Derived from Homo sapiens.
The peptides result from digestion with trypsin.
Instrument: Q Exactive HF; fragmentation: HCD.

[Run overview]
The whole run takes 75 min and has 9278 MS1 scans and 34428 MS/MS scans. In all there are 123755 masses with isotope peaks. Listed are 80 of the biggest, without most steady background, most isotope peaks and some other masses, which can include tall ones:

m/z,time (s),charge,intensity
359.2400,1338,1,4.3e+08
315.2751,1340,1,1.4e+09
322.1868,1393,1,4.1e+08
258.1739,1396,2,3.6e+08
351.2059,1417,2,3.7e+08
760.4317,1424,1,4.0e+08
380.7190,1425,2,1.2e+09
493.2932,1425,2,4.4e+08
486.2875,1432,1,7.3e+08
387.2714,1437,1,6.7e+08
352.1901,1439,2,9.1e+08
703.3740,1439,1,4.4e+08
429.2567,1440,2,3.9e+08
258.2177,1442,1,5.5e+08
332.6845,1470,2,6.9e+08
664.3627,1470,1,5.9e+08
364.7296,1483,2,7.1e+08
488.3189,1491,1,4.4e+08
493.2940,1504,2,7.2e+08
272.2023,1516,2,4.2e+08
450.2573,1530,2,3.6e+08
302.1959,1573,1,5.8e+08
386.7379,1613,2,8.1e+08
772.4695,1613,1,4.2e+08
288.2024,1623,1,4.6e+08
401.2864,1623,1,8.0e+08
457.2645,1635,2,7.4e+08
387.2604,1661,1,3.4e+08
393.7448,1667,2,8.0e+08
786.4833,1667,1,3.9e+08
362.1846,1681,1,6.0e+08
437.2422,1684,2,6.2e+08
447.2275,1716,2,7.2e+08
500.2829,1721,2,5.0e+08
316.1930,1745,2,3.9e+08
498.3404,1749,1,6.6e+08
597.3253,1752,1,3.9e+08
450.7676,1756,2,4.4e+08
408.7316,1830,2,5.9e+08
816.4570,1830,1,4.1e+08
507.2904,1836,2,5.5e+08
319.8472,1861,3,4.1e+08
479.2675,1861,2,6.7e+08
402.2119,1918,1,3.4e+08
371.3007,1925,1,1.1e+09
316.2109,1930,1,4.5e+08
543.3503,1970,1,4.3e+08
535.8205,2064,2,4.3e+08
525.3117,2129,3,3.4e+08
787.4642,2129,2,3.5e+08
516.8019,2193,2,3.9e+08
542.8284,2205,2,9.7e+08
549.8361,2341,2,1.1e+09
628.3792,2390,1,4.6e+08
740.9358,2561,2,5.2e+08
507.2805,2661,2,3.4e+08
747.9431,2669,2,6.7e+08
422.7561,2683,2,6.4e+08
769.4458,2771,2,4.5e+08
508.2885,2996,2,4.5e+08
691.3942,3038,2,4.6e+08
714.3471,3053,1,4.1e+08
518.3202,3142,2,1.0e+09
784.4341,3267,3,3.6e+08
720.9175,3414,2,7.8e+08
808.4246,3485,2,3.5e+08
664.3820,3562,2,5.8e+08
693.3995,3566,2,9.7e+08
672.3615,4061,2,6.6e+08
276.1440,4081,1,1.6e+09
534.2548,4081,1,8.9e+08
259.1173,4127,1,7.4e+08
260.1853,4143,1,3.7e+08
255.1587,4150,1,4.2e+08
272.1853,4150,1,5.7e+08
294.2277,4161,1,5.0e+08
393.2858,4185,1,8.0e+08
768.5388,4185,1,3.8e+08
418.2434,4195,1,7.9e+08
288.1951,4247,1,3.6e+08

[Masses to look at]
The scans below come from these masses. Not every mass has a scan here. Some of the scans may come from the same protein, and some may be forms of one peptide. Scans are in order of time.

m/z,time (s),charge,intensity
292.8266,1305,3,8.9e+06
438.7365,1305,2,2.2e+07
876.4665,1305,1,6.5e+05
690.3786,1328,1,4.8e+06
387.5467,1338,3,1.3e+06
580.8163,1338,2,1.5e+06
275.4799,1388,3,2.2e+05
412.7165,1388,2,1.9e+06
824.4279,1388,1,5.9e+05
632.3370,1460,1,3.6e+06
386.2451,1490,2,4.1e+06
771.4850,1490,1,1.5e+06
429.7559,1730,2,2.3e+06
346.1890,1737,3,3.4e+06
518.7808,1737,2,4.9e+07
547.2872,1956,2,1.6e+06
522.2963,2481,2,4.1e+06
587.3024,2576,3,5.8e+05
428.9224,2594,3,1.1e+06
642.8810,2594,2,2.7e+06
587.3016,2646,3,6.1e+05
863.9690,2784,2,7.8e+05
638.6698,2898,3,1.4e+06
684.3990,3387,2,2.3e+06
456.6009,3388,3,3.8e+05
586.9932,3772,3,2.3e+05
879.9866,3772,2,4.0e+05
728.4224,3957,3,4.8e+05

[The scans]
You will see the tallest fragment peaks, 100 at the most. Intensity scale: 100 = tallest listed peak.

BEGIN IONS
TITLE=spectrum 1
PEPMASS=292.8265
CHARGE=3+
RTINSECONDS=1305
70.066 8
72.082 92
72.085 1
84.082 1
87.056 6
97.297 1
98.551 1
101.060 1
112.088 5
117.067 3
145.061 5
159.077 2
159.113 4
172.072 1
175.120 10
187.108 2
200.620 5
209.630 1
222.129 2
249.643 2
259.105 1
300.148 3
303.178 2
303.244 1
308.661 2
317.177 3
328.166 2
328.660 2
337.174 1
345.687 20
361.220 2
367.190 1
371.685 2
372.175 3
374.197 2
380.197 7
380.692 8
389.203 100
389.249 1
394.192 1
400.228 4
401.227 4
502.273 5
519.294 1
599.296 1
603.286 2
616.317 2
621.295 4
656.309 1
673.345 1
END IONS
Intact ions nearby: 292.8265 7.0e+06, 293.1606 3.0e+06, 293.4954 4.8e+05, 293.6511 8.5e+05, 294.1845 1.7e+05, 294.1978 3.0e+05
Identified fragments:
m/z 175.120: y1 +R
m/z 209.630: y3^2+ +SR
m/z 317.177: y5^2+ +NT
m/z 345.687: y6^2+ +G
m/z 389.203: y7^2+ +S
m/z 187.108: b2 +VS
m/z 401.227: y3-NH3
m/z 502.273: y4-NH3
m/z 616.317: y5-NH3
m/z 308.661: y5-NH3^2+
m/z 673.345: y6-NH3
m/z 337.174: y6-NH3^2+
m/z 380.197: y7-H2O^2+
m/z 380.692: y7-NH3^2+
m/z 159.113: a2
m/z 117.067: internal-SG-CO
m/z 145.061: internal-SG
m/z 172.072: internal-GN
m/z 259.105: internal-SGN
m/z 72.082: V immonium
m/z 87.056: N immonium
m/z 112.088: R-NH3 immonium
Candidates:
1. VSGNTSRR [99%]
Source protein: Heterogeneous nuclear ribonucleoproteins C1/C2 (HNRNPC, P07910)

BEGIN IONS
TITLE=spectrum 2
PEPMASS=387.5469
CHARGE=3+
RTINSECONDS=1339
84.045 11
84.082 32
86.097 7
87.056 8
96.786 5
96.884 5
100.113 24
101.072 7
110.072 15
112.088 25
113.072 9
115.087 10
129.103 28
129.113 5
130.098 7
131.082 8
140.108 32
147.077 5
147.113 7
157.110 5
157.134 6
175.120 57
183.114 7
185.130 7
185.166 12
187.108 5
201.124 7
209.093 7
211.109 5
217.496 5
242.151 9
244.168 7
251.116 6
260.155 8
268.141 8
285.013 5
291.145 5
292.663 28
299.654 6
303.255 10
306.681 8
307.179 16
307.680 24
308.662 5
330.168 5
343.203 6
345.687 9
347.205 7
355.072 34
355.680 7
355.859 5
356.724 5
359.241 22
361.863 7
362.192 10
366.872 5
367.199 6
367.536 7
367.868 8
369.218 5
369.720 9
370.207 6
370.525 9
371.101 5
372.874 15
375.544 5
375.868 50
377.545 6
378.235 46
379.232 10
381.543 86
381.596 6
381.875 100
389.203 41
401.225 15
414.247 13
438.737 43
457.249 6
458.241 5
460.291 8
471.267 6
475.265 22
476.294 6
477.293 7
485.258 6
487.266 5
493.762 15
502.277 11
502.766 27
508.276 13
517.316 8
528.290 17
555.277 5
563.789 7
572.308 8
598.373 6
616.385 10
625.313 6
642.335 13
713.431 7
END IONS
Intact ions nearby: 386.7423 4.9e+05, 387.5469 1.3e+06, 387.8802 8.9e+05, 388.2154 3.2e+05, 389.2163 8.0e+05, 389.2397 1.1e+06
Against scan 1, this peptide measures about 284.16 Da heavier. The peaks in common include scan 1's y1, y6^2+ and y7^2+. Moved by the same mass: that scan's b2 to 471.267 (b4 here).
Identified fragments:
m/z 175.120: y1 +R
m/z 260.155: y4^2+ +TSR
m/z 345.687: y6^2+ +GN
m/z 389.203: y7^2+ +S
m/z 438.737: y8^2+ +V
m/z 471.267: b4
m/z 528.290: b5 +G
m/z 642.335: b6 +N
m/z 493.762: b9^2+ +TSR
m/z 157.110: y1-H2O
m/z 401.225: y3-NH3
m/z 502.277: y4-NH3
m/z 308.662: y5-NH3^2+
m/z 508.276: y9-NH3^2+
m/z 268.141: b2-NH3
m/z 625.313: b6-NH3
m/z 101.072: a1
m/z 381.543: precursor-H2O^3+
m/z 381.875: precursor-NH3^3+
m/z 84.045: Q-NH3 immonium
m/z 87.056: N immonium
m/z 112.088: R-NH3 immonium
m/z 129.113: R immonium
Candidates:
1. QRVSGNTSRR [98%]
Source protein: Heterogeneous nuclear ribonucleoproteins C1/C2 (HNRNPC, P07910)

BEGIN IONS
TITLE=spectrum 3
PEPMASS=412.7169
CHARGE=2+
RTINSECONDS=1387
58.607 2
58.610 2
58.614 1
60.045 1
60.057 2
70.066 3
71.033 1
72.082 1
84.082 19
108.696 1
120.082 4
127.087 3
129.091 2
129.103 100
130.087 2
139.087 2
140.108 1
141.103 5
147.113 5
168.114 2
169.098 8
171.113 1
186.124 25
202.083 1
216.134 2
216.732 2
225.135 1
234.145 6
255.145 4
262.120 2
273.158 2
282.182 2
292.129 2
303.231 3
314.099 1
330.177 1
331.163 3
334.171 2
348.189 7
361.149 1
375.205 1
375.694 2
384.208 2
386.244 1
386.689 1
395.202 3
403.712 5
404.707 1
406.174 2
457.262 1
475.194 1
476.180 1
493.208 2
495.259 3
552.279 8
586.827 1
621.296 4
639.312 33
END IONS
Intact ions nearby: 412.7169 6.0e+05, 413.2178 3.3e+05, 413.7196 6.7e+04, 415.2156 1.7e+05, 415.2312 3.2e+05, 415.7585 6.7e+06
Identified fragments:
m/z 147.113: y1 +K
m/z 234.145: y2 +S
m/z 348.189: y3 +N
m/z 495.259: y4 +F
m/z 552.279: y5 +G
m/z 639.312: y6 +S
m/z 384.208: y7^2+ +K
m/z 186.124: b2 +GK
m/z 273.158: b3 +S
m/z 330.177: b4 +G
m/z 129.103: y1-H2O
m/z 130.087: y1-NH3
m/z 216.134: y2-H2O
m/z 331.163: y3-NH3
m/z 621.296: y6-H2O
m/z 375.205: y7-H2O^2+
m/z 375.694: y7-NH3^2+
m/z 168.114: b2-H2O
m/z 169.098: b2-NH3
m/z 255.145: b3-H2O
m/z 403.712: precursor-H2O^2+
m/z 202.083: internal-NS
m/z 262.120: internal-FN
m/z 292.129: internal-SGF
m/z 406.174: internal-SGFN
m/z 60.045: S immonium
m/z 84.082: K-NH3 immonium
m/z 120.082: F immonium
Candidates:
1. GKSGFNSK [99%]
Source protein: Heterogeneous nuclear ribonucleoproteins C1/C2 (HNRNPC, P07910) (or a close relative)

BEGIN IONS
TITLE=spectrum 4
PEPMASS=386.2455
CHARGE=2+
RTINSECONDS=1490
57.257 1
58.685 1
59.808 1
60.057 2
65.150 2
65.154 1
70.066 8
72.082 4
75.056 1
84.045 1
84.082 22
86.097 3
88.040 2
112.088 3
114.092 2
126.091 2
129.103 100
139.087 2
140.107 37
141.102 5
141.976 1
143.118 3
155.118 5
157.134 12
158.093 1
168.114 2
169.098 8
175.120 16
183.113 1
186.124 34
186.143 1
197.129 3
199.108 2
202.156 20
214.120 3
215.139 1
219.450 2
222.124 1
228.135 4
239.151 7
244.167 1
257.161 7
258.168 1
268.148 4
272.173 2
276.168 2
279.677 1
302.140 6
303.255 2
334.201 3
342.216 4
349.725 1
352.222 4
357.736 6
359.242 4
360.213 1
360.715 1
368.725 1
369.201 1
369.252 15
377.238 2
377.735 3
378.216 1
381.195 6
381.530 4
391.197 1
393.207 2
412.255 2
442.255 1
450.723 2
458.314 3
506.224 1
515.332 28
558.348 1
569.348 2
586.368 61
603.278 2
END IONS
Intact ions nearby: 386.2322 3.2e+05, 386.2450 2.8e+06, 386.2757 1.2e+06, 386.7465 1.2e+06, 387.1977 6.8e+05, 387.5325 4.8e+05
Identified fragments:
m/z 175.120: y1 +R
m/z 359.242: y2 +K(prop)
m/z 458.314: y3 +V
m/z 515.332: y4 +G
m/z 258.168: y4^2+
m/z 586.368: y5 +A
m/z 357.736: y6^2+ +K
m/z 186.124: b2 +GK
m/z 257.161: b3 +A
m/z 158.093: y1-NH3
m/z 342.216: y2-NH3
m/z 168.114: b2-H2O
m/z 169.098: b2-NH3
m/z 239.151: b3-H2O
m/z 377.238: precursor-H2O^2+
m/z 377.735: precursor-NH3^2+
m/z 228.135: internal-AGV
m/z 412.255: internal-AGVK(prop)
m/z 72.082: V immonium
m/z 84.082: K-NH3 immonium
m/z 112.088: R-NH3 immonium
Candidates:
1. GKAGVK(prop)R [90%]
Source protein: Heterogeneous nuclear ribonucleoproteins C1/C2 (HNRNPC, P07910)

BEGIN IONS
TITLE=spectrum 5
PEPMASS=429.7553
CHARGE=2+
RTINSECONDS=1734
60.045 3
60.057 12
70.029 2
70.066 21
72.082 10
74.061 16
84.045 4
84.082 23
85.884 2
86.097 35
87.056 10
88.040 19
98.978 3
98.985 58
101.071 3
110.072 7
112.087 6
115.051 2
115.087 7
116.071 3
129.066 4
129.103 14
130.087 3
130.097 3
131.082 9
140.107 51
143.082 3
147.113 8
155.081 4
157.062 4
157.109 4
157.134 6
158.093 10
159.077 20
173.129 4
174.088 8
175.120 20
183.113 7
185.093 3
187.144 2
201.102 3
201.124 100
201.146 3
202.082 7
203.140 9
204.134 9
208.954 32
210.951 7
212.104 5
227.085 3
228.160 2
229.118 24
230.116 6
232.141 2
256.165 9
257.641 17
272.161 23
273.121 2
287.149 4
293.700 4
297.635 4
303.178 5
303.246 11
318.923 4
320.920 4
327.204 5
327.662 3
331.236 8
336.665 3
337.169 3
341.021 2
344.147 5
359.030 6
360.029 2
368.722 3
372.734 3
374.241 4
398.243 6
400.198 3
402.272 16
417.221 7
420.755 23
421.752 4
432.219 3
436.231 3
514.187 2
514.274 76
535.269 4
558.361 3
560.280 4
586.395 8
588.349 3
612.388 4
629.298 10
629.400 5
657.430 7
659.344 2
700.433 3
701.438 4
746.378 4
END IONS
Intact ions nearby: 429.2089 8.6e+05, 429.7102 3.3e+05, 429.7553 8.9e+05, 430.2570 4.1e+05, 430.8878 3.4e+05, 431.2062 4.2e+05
Identified fragments:
m/z 147.113: y1 +K
m/z 331.236: y2 +K(prop)
m/z 402.272: y3 +A
m/z 586.395: y4 +K(prop)
m/z 293.700: y4^2+
m/z 657.430: y5 +A
m/z 372.734: y6^2+ +S
m/z 202.082: b2 +NS
m/z 273.121: b3 +A
m/z 129.103: y1-H2O
m/z 130.087: y1-NH3
m/z 87.056: a1
m/z 174.088: a2
m/z 420.755: precursor-H2O^2+
m/z 60.045: S immonium
m/z 84.082: K-NH3 immonium
Candidates:
1. NSAK(prop)AK(prop)K [40%]
2. another sequence or form [60%]
Source protein: Serine/threonine-protein phosphatase PP1-alpha catalytic subunit (PPP1CA, P62136) (or a close relative), if the peptide is right

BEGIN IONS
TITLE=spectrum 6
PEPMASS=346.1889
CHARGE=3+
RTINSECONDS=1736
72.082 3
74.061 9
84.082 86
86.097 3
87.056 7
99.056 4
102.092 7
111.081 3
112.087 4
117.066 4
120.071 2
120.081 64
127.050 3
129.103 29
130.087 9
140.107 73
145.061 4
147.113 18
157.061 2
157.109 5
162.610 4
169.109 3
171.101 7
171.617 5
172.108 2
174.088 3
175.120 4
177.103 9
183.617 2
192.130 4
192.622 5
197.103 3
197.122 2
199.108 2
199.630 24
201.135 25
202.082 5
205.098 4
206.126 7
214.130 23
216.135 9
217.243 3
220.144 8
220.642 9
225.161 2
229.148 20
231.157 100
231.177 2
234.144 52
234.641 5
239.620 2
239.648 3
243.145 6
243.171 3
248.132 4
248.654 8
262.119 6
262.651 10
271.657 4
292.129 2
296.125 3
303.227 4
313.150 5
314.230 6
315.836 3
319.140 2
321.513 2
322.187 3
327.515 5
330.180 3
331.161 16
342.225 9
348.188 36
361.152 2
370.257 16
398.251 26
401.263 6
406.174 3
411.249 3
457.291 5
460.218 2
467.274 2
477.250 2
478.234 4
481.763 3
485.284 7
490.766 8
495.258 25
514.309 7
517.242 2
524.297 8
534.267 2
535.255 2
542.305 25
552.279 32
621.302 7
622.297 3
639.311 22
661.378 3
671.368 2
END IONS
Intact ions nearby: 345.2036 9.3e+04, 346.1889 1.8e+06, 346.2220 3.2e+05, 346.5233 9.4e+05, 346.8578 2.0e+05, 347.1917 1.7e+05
Against scan 3, the neutral mass is about 212.13 Da heavier. Shared peaks include scan 3's y1, y2, y3, y4, y5 and y6. Shifted by that mass: scan 3's b2 to 398.251 (b3 here), b3 to 485.284 (b4 here), b4 to 542.305 (b5 here).
Identified fragments:
m/z 147.113: y1 +K
m/z 74.061: y1^2+
m/z 234.144: y2 +S
m/z 348.188: y3 +N
m/z 495.258: y4 +F
m/z 248.132: y4^2+
m/z 552.279: y5 +G
m/z 639.311: y6 +S
m/z 214.130: b2 +RG
m/z 398.251: b3 +K(prop)
m/z 199.630: b3^2+
m/z 485.284: b4 +S
m/z 243.145: b4^2+
m/z 542.305: b5 +G
m/z 271.657: b5^2+
m/z 129.103: y1-H2O
m/z 130.087: y1-NH3
m/z 216.135: y2-H2O
m/z 330.180: y3-H2O
m/z 331.161: y3-NH3
m/z 477.250: y4-H2O
m/z 478.234: y4-NH3
m/z 239.620: y4-NH3^2+
m/z 534.267: y5-H2O
m/z 535.255: y5-NH3
m/z 621.302: y6-H2O
m/z 197.103: b2-NH3
m/z 99.056: b2-NH3^2+
m/z 467.274: b4-H2O
m/z 524.297: b5-H2O
m/z 262.651: b5-H2O^2+
m/z 671.368: b6-H2O
m/z 370.257: a3
m/z 457.291: a4
m/z 514.309: a5
m/z 117.066: internal-SG-CO
m/z 127.050: internal-SG-H2O
m/z 145.061: internal-SG
m/z 174.088: internal-NS-CO
m/z 177.103: internal-GF-CO
m/z 202.082: internal-NS
m/z 205.098: internal-GF
m/z 262.119: internal-FN
m/z 292.129: internal-SGF
m/z 319.140: internal-GFN
m/z 406.174: internal-SGFN
m/z 84.082: K-NH3 immonium
m/z 87.056: N immonium
m/z 112.087: R-NH3 immonium
m/z 120.081: F immonium
Candidates:
1. RGK(prop)SGFNSK [90%]
Source protein: Heterogeneous nuclear ribonucleoproteins C1/C2 (HNRNPC, P07910) (or a close relative)

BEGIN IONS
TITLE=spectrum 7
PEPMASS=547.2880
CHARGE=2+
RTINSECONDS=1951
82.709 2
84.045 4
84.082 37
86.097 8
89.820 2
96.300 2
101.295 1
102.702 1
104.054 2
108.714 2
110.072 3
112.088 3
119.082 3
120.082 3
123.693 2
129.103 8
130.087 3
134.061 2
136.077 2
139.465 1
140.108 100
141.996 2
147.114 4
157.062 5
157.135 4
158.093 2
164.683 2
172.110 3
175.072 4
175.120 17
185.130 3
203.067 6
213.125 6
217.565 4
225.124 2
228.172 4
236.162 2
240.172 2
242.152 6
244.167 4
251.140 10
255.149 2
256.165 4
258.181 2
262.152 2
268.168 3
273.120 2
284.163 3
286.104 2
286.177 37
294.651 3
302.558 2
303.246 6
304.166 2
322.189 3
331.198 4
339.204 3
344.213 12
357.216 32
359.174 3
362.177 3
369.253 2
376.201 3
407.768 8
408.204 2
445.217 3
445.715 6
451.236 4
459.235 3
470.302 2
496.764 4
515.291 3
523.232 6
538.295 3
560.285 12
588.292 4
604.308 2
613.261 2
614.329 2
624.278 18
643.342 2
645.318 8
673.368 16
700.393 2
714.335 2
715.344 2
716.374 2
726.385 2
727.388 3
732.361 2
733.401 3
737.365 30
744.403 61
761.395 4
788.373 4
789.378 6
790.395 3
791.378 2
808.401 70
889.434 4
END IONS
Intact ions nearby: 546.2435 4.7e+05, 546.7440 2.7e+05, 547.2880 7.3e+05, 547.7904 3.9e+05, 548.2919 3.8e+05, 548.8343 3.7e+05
Identified fragments:
m/z 175.120: y1 +R
m/z 262.152: y2 +S
m/z 523.232: y4 +NM(ox)
m/z 624.278: y5 +T
m/z 737.365: y6 +L
m/z 808.401: y7 +A
m/z 496.764: y8^2+ +K(prop)
m/z 286.177: b2 +TK(prop)
m/z 357.216: b3 +A
m/z 470.302: b4 +L
m/z 158.093: y1-NH3
m/z 459.235: y4-CH4SO
m/z 560.285: y5-CH4SO
m/z 673.368: y6-CH4SO
m/z 744.403: y7-CH4SO
m/z 790.395: y7-H2O
m/z 791.378: y7-NH3
m/z 268.168: b2-H2O
m/z 339.204: b3-H2O
m/z 408.204: b7-NH3^2+
m/z 258.181: a2
m/z 515.291: precursor-CH4SO^2+
m/z 369.253: internal-K(prop)AL
m/z 86.097: L/I immonium
m/z 104.054: M immonium
m/z 112.088: R-NH3 immonium
Candidates:
1. TK(prop)ALTNM(ox)SR [90%]
Source protein: Polymerase delta-interacting protein 3 (POLDIP3, Q9BY77)

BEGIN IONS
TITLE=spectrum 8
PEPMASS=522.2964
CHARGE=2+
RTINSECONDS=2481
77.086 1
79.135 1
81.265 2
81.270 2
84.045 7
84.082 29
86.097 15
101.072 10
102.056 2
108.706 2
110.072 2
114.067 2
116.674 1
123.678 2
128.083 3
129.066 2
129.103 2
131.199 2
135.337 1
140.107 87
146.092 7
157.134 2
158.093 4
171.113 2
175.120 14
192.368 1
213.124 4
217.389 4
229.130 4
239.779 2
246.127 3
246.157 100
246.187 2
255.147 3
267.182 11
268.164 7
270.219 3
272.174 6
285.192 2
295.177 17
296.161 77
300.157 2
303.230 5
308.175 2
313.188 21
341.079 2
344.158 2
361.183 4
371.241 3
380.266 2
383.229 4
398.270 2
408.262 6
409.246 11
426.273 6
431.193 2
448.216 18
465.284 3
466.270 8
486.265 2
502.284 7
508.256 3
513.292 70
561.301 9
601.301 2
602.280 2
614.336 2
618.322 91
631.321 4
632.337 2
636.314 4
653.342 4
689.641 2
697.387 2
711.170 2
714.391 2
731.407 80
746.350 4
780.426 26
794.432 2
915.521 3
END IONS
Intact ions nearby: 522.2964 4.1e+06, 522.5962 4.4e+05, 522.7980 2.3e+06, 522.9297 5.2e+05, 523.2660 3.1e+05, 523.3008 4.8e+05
Identified fragments:
m/z 175.120: y1 +R
m/z 246.157: y2 +A
m/z 361.183: y3 +D
m/z 448.216: y4 +S
m/z 561.301: y5 +L
m/z 618.322: y6 +G
m/z 731.407: y7 +I
m/z 915.521: y8 +K(prop)
m/z 313.188: b2 +QK(prop)
m/z 426.273: b3 +I
m/z 158.093: y1-NH3
m/z 229.130: y2-NH3
m/z 344.158: y3-NH3
m/z 431.193: y4-NH3
m/z 601.301: y6-NH3
m/z 295.177: b2-H2O
m/z 296.161: b2-NH3
m/z 408.262: b3-H2O
m/z 409.246: b3-NH3
m/z 465.284: b4-H2O
m/z 466.270: b4-NH3
m/z 780.426: b7-H2O
m/z 101.072: a1
m/z 285.192: a2
m/z 513.292: precursor-H2O^2+
m/z 171.113: internal-IG
m/z 84.045: Q-NH3 immonium
m/z 86.097: L/I immonium
Candidates:
1. QK(prop)IGLSDAR [90%]
Source protein: Polymerase delta-interacting protein 3 (POLDIP3, Q9BY77)

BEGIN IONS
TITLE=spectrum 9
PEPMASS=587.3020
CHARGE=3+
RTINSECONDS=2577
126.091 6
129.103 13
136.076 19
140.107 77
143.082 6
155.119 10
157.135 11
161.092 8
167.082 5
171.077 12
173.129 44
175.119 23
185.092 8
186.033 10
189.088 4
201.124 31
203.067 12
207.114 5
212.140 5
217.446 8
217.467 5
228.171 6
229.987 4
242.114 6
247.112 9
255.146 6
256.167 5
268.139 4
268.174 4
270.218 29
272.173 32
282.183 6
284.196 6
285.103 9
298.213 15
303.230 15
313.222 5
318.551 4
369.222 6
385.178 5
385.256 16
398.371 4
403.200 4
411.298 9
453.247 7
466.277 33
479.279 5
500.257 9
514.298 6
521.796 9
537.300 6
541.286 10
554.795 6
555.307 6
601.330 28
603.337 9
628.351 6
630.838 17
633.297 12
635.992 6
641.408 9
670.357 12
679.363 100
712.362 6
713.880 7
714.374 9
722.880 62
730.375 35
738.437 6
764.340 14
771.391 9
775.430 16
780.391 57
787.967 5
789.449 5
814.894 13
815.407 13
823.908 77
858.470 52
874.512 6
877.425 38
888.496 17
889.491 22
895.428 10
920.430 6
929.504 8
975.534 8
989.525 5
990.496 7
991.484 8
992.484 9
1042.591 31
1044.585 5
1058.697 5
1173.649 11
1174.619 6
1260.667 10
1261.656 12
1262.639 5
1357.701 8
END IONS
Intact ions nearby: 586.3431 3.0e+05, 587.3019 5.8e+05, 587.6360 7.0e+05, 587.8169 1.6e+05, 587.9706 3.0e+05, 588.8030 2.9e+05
Identified fragments:
m/z 175.119: y1 +R
m/z 272.173: y2 +P
m/z 385.256: y3 +L
m/z 514.298: y4 +E
m/z 601.330: y5 +S
m/z 730.375: y6 +E
m/z 858.470: y7 +K
m/z 1042.591: y8 +K(prop)
m/z 521.796: y8^2+
m/z 1260.667: y10 +SM
m/z 630.838: y10^2+
m/z 679.363: y11^2+ +P
m/z 722.880: y12^2+ +S
m/z 780.391: y13^2+ +D
m/z 823.908: y14^2+ +S
m/z 201.124: b2 +LS
m/z 255.146: y2-NH3
m/z 712.362: y6-H2O
m/z 670.357: y11-H2O^2+
m/z 713.880: y12-H2O^2+
m/z 771.391: y13-H2O^2+
m/z 814.894: y14-H2O^2+
m/z 385.178: b4-H2O
m/z 173.129: a2
m/z 167.082: internal-SP-H2O
m/z 185.092: internal-SP
m/z 203.067: internal-SD
m/z 313.222: internal-K(prop)K
m/z 403.200: internal-SMK(prop)
m/z 500.257: internal-PSMK(prop)
m/z 628.351: internal-PSMK(prop)K
Candidates:
1. LSDSPSMK(prop)KESELPR [90%]
Source protein: Polymerase delta-interacting protein 3 (POLDIP3, Q9BY77)

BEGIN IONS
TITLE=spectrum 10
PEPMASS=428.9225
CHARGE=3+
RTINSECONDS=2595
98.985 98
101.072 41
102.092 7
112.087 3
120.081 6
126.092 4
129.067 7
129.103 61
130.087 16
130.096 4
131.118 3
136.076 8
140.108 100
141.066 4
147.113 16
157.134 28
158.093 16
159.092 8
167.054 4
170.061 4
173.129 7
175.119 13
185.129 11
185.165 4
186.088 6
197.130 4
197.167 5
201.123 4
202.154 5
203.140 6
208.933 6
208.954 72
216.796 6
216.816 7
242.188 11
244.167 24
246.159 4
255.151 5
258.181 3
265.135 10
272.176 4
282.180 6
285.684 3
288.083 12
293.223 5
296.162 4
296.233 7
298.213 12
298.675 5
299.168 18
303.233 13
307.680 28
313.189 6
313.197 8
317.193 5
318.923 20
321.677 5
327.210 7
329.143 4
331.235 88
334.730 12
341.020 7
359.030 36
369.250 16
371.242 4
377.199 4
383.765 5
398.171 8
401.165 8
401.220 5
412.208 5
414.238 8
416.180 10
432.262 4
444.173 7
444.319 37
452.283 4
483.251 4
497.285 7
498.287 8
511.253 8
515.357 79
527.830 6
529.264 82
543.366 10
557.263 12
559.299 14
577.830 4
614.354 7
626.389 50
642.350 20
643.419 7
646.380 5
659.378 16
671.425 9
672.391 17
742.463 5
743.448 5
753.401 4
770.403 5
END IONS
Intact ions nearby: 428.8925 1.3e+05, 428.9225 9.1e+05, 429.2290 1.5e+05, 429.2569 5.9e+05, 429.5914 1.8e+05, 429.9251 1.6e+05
Identified fragments:
m/z 147.113: y1 +K
m/z 331.235: y2 +K(prop)
m/z 444.319: y3 +I
m/z 515.357: y4 +A
m/z 258.181: y4^2+
m/z 643.419: y5 +Q
m/z 242.188: b2 +LK
m/z 414.238: b4 +GD
m/z 529.264: b5 +D
m/z 265.135: b5^2+
m/z 642.350: b6 +L
m/z 321.677: b6^2+
m/z 770.403: b7 +Q
m/z 129.103: y1-H2O
m/z 130.087: y1-NH3
m/z 626.389: y5-NH3
m/z 577.830: y10-NH3^2+
m/z 282.180: b3-NH3
m/z 511.253: b5-H2O
m/z 377.199: b7-NH3^2+
m/z 614.354: a6
m/z 288.083: internal-GDD
m/z 313.189: internal-LQA
m/z 369.250: internal-AIK(prop)
m/z 401.165: internal-GDDL
m/z 416.180: internal-KGDD
m/z 101.072: Q immonium
Candidates:
1. LKGDDLQAIK(prop)K [90%]
Source protein: Heterogeneous nuclear ribonucleoproteins C1/C2 (HNRNPC, P07910)

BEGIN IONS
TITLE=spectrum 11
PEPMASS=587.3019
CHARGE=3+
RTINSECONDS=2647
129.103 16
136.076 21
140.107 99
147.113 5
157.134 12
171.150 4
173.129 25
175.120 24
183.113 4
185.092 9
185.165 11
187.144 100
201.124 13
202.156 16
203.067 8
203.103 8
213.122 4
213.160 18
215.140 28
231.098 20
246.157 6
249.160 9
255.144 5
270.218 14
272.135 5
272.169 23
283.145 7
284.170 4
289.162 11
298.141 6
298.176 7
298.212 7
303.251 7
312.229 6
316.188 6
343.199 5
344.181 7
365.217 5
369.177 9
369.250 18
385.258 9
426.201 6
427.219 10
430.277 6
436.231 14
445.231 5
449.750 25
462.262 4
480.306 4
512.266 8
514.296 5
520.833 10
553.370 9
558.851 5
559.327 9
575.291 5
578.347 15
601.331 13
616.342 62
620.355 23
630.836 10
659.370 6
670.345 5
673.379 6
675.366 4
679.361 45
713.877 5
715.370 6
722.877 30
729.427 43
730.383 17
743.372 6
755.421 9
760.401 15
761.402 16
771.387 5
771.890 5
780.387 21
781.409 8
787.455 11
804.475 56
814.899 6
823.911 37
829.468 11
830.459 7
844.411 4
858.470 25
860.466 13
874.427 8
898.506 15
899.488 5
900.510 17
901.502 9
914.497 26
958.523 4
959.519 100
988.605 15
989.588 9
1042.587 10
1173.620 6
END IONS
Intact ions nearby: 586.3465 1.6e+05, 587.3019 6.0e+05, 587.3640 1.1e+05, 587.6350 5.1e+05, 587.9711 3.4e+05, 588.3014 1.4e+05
Identified fragments:
m/z 175.120: y1 +R
m/z 272.169: y2 +P
m/z 385.258: y3 +L
m/z 514.296: y4 +E
m/z 601.331: y5 +S
m/z 730.383: y6 +E
m/z 858.470: y7 +K
m/z 1042.587: y8 +K(prop)
m/z 1173.620: y9 +M
m/z 630.836: y10^2+ +S
m/z 679.361: y11^2+ +P
m/z 722.877: y12^2+ +S
m/z 780.387: y13^2+ +D
m/z 823.911: y14^2+ +S
m/z 201.124: b2 +LS
m/z 255.144: y2-NH3
m/z 670.345: y11-H2O^2+
m/z 713.877: y12-H2O^2+
m/z 771.387: y13-H2O^2+
m/z 771.890: y13-NH3^2+
m/z 814.899: y14-H2O^2+
m/z 183.113: b2-H2O
m/z 298.141: b3-H2O
m/z 173.129: a2
m/z 427.219: internal-SELP
Candidates:
1. LSDSPSMK(prop)KESELPR [45%]
2. LSDSPSMKK(prop)ESELPR [40%]
Source protein: Polymerase delta-interacting protein 3 (POLDIP3, Q9BY77)

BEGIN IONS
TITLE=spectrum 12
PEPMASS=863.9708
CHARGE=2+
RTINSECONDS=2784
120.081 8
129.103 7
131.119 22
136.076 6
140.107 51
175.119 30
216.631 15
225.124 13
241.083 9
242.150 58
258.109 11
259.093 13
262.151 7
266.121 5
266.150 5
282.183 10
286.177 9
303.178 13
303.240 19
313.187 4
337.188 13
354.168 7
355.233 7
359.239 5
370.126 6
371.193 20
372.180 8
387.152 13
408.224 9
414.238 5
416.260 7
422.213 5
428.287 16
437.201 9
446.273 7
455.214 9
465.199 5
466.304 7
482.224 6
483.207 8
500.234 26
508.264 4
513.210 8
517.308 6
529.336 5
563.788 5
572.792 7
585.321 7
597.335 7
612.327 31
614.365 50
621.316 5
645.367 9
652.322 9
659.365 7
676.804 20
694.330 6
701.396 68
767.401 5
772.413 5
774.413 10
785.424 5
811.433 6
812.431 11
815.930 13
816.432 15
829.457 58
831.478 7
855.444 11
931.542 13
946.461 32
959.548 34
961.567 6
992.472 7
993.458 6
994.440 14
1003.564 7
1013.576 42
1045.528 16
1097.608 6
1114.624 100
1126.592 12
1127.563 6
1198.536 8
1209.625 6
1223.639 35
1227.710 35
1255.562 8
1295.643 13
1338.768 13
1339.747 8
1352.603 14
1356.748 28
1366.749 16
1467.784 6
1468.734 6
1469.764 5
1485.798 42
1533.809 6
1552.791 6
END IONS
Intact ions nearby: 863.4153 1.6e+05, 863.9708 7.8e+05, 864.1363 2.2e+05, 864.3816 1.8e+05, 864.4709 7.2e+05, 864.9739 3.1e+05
Identified fragments:
m/z 175.119: y1 +R
m/z 303.178: y2 +Q
m/z 416.260: y3 +L
m/z 517.308: y4 +T
m/z 614.365: y5 +P
m/z 701.396: y6 +S
m/z 829.457: y7 +Q
m/z 1013.576: y8 +K(prop)
m/z 1114.624: y9 +T
m/z 1227.710: y10 +I
m/z 1356.748: y11 +E
m/z 1485.798: y12 +E
m/z 242.150: b2 +LQ
m/z 371.193: b3 +E
m/z 500.234: b4 +E
m/z 597.335: y5-NH3
m/z 812.431: y7-NH3
m/z 1097.608: y9-NH3
m/z 1467.784: y12-H2O
m/z 225.124: b2-NH3
m/z 354.168: b3-NH3
m/z 482.224: b4-H2O
m/z 483.207: b4-NH3
m/z 241.083: internal-EE-H2O
m/z 258.109: internal-QE
m/z 259.093: internal-EE
m/z 286.177: internal-TK(prop)
m/z 313.187: internal-K(prop)Q
m/z 372.180: internal-EEI
m/z 387.152: internal-QEE
m/z 414.238: internal-TK(prop)Q
Candidates:
1. LQEEITK(prop)QSPTLQR [90%]
Source protein: Ubiquitin carboxyl-terminal hydrolase 14 (USP14, P54578)

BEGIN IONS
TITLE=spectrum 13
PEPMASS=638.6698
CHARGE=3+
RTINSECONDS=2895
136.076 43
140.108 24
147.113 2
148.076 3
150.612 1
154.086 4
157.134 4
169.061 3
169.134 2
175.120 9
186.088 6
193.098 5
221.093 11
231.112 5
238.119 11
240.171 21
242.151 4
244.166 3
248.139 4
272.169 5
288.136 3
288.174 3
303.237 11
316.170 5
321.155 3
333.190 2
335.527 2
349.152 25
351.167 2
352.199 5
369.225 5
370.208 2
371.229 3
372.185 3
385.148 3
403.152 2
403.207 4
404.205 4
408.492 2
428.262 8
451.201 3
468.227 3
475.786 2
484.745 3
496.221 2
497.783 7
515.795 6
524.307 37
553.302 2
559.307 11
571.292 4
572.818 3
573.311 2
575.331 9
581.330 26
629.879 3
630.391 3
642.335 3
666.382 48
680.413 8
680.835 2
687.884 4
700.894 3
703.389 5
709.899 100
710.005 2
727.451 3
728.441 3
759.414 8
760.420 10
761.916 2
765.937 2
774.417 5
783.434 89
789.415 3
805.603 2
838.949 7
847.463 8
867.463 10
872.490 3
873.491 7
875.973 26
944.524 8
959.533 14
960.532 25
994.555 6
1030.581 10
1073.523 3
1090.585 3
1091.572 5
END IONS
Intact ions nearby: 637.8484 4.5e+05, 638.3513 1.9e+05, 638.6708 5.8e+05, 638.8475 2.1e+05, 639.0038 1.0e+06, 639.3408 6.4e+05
Identified fragments:
m/z 175.120: y1 +R
m/z 272.169: y2 +P
m/z 369.225: y3 +P
m/z 680.413: y6 +PIT
m/z 475.786: y9^2+ +GGR
m/z 524.307: y10^2+ +P
m/z 581.330: y11^2+ +N
m/z 666.382: y13^2+ +GL
m/z 709.899: y14^2+ +S
m/z 783.434: y15^2+ +F
m/z 847.463: y16^2+ +Q
m/z 875.973: y17^2+ +G
m/z 221.093: b2 +YG
m/z 349.152: b3 +Q
m/z 496.221: b4 +F
m/z 352.199: y3-NH3
m/z 1030.581: y10-NH3
m/z 515.795: y10-NH3^2+
m/z 572.818: y11-NH3^2+
m/z 700.894: y14-H2O^2+
m/z 838.949: y16-NH3^2+
m/z 867.463: y17-NH3^2+
m/z 193.098: a2
m/z 321.155: a3
m/z 468.227: a4
m/z 186.088: internal-GQ
m/z 136.076: Y immonium
Candidates:
1. YGQFSGLNPGGRPITPPR [99%]
Source protein: Serine/threonine-protein phosphatase PP1-alpha catalytic subunit (PPP1CA, P62136)

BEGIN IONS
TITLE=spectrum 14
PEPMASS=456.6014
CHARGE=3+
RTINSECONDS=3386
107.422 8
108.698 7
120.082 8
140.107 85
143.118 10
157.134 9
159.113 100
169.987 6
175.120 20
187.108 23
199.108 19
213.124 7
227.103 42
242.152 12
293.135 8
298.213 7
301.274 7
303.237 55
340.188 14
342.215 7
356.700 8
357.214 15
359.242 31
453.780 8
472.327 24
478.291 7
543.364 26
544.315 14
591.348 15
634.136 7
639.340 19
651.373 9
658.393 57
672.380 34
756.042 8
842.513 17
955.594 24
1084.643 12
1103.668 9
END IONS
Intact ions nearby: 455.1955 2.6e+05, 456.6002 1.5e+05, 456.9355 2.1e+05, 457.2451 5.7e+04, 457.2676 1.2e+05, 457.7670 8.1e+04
Identified fragments:
m/z 175.120: y1 +R
m/z 359.242: y2 +K(prop)
m/z 472.327: y3 +L
m/z 543.364: y4 +A
m/z 658.393: y5 +D
m/z 842.513: y6 +K(prop)
m/z 955.594: y7 +L
m/z 1084.643: y8 +E
m/z 591.348: y9^2+ +P
m/z 187.108: b2 +SV
m/z 342.215: y2-NH3
m/z 159.113: a2
m/z 199.108: internal-PE-CO
m/z 227.103: internal-PE
m/z 298.213: internal-LK(prop)
m/z 340.188: internal-PEL
m/z 639.340: internal-PELK(prop)D
Candidates:
1. SVPELK(prop)DALK(prop)R [90%]
Source protein: Ubiquitin carboxyl-terminal hydrolase 14 (USP14, P54578)

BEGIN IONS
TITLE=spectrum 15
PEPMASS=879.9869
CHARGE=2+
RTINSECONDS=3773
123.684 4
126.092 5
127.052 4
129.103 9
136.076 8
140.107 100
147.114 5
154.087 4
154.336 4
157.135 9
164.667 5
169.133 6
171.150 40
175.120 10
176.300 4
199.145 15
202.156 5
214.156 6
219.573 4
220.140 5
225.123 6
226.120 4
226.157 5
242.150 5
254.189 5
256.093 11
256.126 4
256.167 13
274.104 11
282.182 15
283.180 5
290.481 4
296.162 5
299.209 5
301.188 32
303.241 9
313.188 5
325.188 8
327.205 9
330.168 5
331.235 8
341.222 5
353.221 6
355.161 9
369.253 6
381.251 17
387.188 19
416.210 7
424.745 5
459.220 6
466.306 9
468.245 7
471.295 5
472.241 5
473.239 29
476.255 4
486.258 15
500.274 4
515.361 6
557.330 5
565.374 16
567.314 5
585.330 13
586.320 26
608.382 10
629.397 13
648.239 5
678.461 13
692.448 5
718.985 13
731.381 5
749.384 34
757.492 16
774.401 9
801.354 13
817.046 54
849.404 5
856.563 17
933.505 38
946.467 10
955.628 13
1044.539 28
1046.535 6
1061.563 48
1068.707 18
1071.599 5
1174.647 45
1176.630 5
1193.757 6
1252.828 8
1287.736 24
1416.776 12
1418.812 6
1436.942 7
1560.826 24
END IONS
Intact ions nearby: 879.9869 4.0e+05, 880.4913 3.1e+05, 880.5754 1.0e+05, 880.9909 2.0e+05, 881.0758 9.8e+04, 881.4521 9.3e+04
Identified fragments:
m/z 147.114: y1 +K
m/z 301.188: y3 +GP
m/z 416.210: y4 +D
m/z 473.239: y5 +G
m/z 586.320: y6 +L
m/z 749.384: y7 +Y
m/z 933.505: y8 +K(prop)
m/z 1061.563: y9 +Q
m/z 1174.647: y10 +I
m/z 1287.736: y11 +L
m/z 1416.776: y12 +E
m/z 1560.826: y14 +GS
m/z 199.145: b2 +VV
m/z 256.167: b3 +G
m/z 472.241: b5 +SE
m/z 585.330: b6 +L
m/z 129.103: y1-H2O
m/z 226.157: y2-H2O
m/z 731.381: y7-H2O
m/z 1044.539: y9-NH3
m/z 325.188: b4-H2O
m/z 567.314: b6-H2O
m/z 171.150: a2
m/z 557.330: a6
m/z 256.093: internal-GSE-H2O
m/z 274.104: internal-GSE
m/z 330.168: internal-SEL
m/z 387.188: internal-GSEL
m/z 136.076: Y immonium
Candidates:
1. VVGSELIQK(prop)YLGDGPK [90%]
Source protein: 26S proteasome regulatory subunit 4 (PSMC1, P62191)

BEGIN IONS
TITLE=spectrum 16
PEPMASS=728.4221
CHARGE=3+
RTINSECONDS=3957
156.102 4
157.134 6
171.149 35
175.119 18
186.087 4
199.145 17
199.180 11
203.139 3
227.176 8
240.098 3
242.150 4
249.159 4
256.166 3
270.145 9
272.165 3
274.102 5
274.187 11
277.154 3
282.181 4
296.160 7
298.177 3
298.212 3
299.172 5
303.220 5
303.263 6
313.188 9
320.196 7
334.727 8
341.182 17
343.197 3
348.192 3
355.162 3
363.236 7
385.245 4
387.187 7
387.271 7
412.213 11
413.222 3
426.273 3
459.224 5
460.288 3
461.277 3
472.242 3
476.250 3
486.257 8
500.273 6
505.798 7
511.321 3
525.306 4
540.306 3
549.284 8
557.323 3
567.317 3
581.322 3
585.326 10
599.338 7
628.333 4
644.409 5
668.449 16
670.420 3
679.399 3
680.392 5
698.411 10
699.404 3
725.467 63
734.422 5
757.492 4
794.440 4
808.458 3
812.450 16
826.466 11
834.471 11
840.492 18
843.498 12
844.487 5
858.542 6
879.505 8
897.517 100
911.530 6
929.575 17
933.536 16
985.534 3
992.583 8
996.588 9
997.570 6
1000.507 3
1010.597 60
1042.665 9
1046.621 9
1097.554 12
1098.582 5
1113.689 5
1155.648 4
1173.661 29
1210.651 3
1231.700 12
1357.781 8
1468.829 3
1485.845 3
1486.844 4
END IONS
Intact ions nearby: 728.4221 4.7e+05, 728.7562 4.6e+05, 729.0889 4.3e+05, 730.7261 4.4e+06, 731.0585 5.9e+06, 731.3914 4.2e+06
Relative to scan 15, the neutral mass is about 424.29 Da heavier. Recurring here: that scan's b2, b3, b5 and b6. Moved by the same mass: that scan's y3 to 725.467 (y6 here), y4 to 840.492 (y7 here), y5 to 897.517 (y8 here), y8 to 1357.781 (y11 here), y9 to 1485.845 (y12 here).
Identified fragments:
m/z 175.119: y1 +R
m/z 274.187: y2 +V
m/z 387.271: y3 +L
m/z 668.449: y5 +PK(prop)
m/z 334.727: y5^2+
m/z 725.467: y6 +G
m/z 363.236: y6^2+
m/z 840.492: y7 +D
m/z 897.517: y8 +G
m/z 1357.781: y11 +K(prop)YL
m/z 679.399: y11^2+
m/z 1485.845: y12 +Q
m/z 199.145: b2 +VV
m/z 256.166: b3 +G
m/z 343.197: b4 +S
m/z 472.242: b5 +E
m/z 585.326: b6 +L
m/z 698.411: b7 +I
m/z 826.466: b8 +Q
m/z 1010.597: b9 +K(prop)
m/z 505.798: b9^2+
m/z 1173.661: b10 +Y
m/z 879.505: y8-H2O
m/z 1468.829: y12-NH3
m/z 734.422: y12-H2O^2+
m/z 567.317: b6-H2O
m/z 680.392: b7-H2O
m/z 808.458: b8-H2O
m/z 992.583: b9-H2O
m/z 1155.648: b10-H2O
m/z 171.149: a2
m/z 199.180: internal-LI-CO
m/z 227.176: internal-LI
m/z 242.150: internal-IQ
m/z 249.159: internal-YL-CO
m/z 274.102: internal-GSE
m/z 277.154: internal-YL
m/z 282.181: internal-PK(prop)
m/z 298.212: internal-K(prop)L
m/z 313.188: internal-QK(prop)
m/z 320.196: internal-K(prop)Y-CO
m/z 348.192: internal-K(prop)Y
m/z 387.187: internal-GSEL
m/z 426.273: internal-IQK(prop)
m/z 461.277: internal-K(prop)YL
m/z 476.250: internal-QK(prop)Y
m/z 1486.844: y12 M+1
Candidates:
1. VVGSELIQK(prop)YLGDGPK(prop)LVR [90%]
Source protein: 26S proteasome regulatory subunit 4 (PSMC1, P62191)

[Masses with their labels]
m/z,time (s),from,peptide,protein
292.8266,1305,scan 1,VSGNTSRR,HNRNPC
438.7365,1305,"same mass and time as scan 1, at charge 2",VSGNTSRR,HNRNPC
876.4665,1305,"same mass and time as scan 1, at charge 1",VSGNTSRR,HNRNPC
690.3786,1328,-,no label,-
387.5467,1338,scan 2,QRVSGNTSRR,HNRNPC
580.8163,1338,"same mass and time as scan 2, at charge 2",QRVSGNTSRR,HNRNPC
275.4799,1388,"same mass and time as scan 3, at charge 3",GKSGFNSK,HNRNPC (or a close relative)
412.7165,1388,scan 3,GKSGFNSK,HNRNPC (or a close relative)
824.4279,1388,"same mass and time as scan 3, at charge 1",GKSGFNSK,HNRNPC (or a close relative)
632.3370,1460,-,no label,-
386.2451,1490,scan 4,GKAGVK(prop)R,HNRNPC
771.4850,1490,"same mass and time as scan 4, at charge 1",GKAGVK(prop)R,HNRNPC
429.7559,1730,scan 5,NSAK(prop)AK(prop)K (only a guess),"PPP1CA (or a close relative), if the peptide is right"
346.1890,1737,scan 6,RGK(prop)SGFNSK,HNRNPC (or a close relative)
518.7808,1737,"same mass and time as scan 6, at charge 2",RGK(prop)SGFNSK,HNRNPC (or a close relative)
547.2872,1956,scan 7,TK(prop)ALTNM(ox)SR,POLDIP3
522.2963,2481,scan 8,QK(prop)IGLSDAR,POLDIP3
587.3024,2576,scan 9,LSDSPSMK(prop)KESELPR,POLDIP3
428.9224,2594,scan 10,LKGDDLQAIK(prop)K,HNRNPC
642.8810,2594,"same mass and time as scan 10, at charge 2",LKGDDLQAIK(prop)K,HNRNPC
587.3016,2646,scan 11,LSDSPSMK(prop)KESELPR (site uncertain),POLDIP3
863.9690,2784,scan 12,LQEEITK(prop)QSPTLQR,USP14
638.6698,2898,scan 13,YGQFSGLNPGGRPITPPR,PPP1CA
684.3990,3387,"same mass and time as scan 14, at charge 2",SVPELK(prop)DALK(prop)R,USP14
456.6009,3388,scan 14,SVPELK(prop)DALK(prop)R,USP14
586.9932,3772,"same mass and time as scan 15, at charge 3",VVGSELIQK(prop)YLGDGPK,PSMC1
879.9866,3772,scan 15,VVGSELIQK(prop)YLGDGPK,PSMC1
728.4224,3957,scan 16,VVGSELIQK(prop)YLGDGPK(prop)LVR,PSMC1

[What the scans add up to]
- Scans 1, 2, 3, 4, 6 and 10: 6 peptides of Heterogeneous nuclear ribonucleoproteins C1/C2 (HNRNPC, P07910). These scans cover residues 93-99, 159-176 and 188-198 of its 306 residues. 2 of the peptides could also come from a close relative.
- Scans 7, 8, 9 and 11: 3 peptides of Polymerase delta-interacting protein 3 (POLDIP3, Q9BY77). These scans cover residues 58-66, 247-255 and 365-379 of its 421 residues.
- Scans 12 and 14: 2 peptides of Ubiquitin carboxyl-terminal hydrolase 14 (USP14, P54578). These scans cover residues 125-135 and 294-307 of its 494 residues.
- Scans 15 and 16: 2 peptides of 26S proteasome regulatory subunit 4 (PSMC1, P62191). These scans cover residues 250-268 of its 440 residues.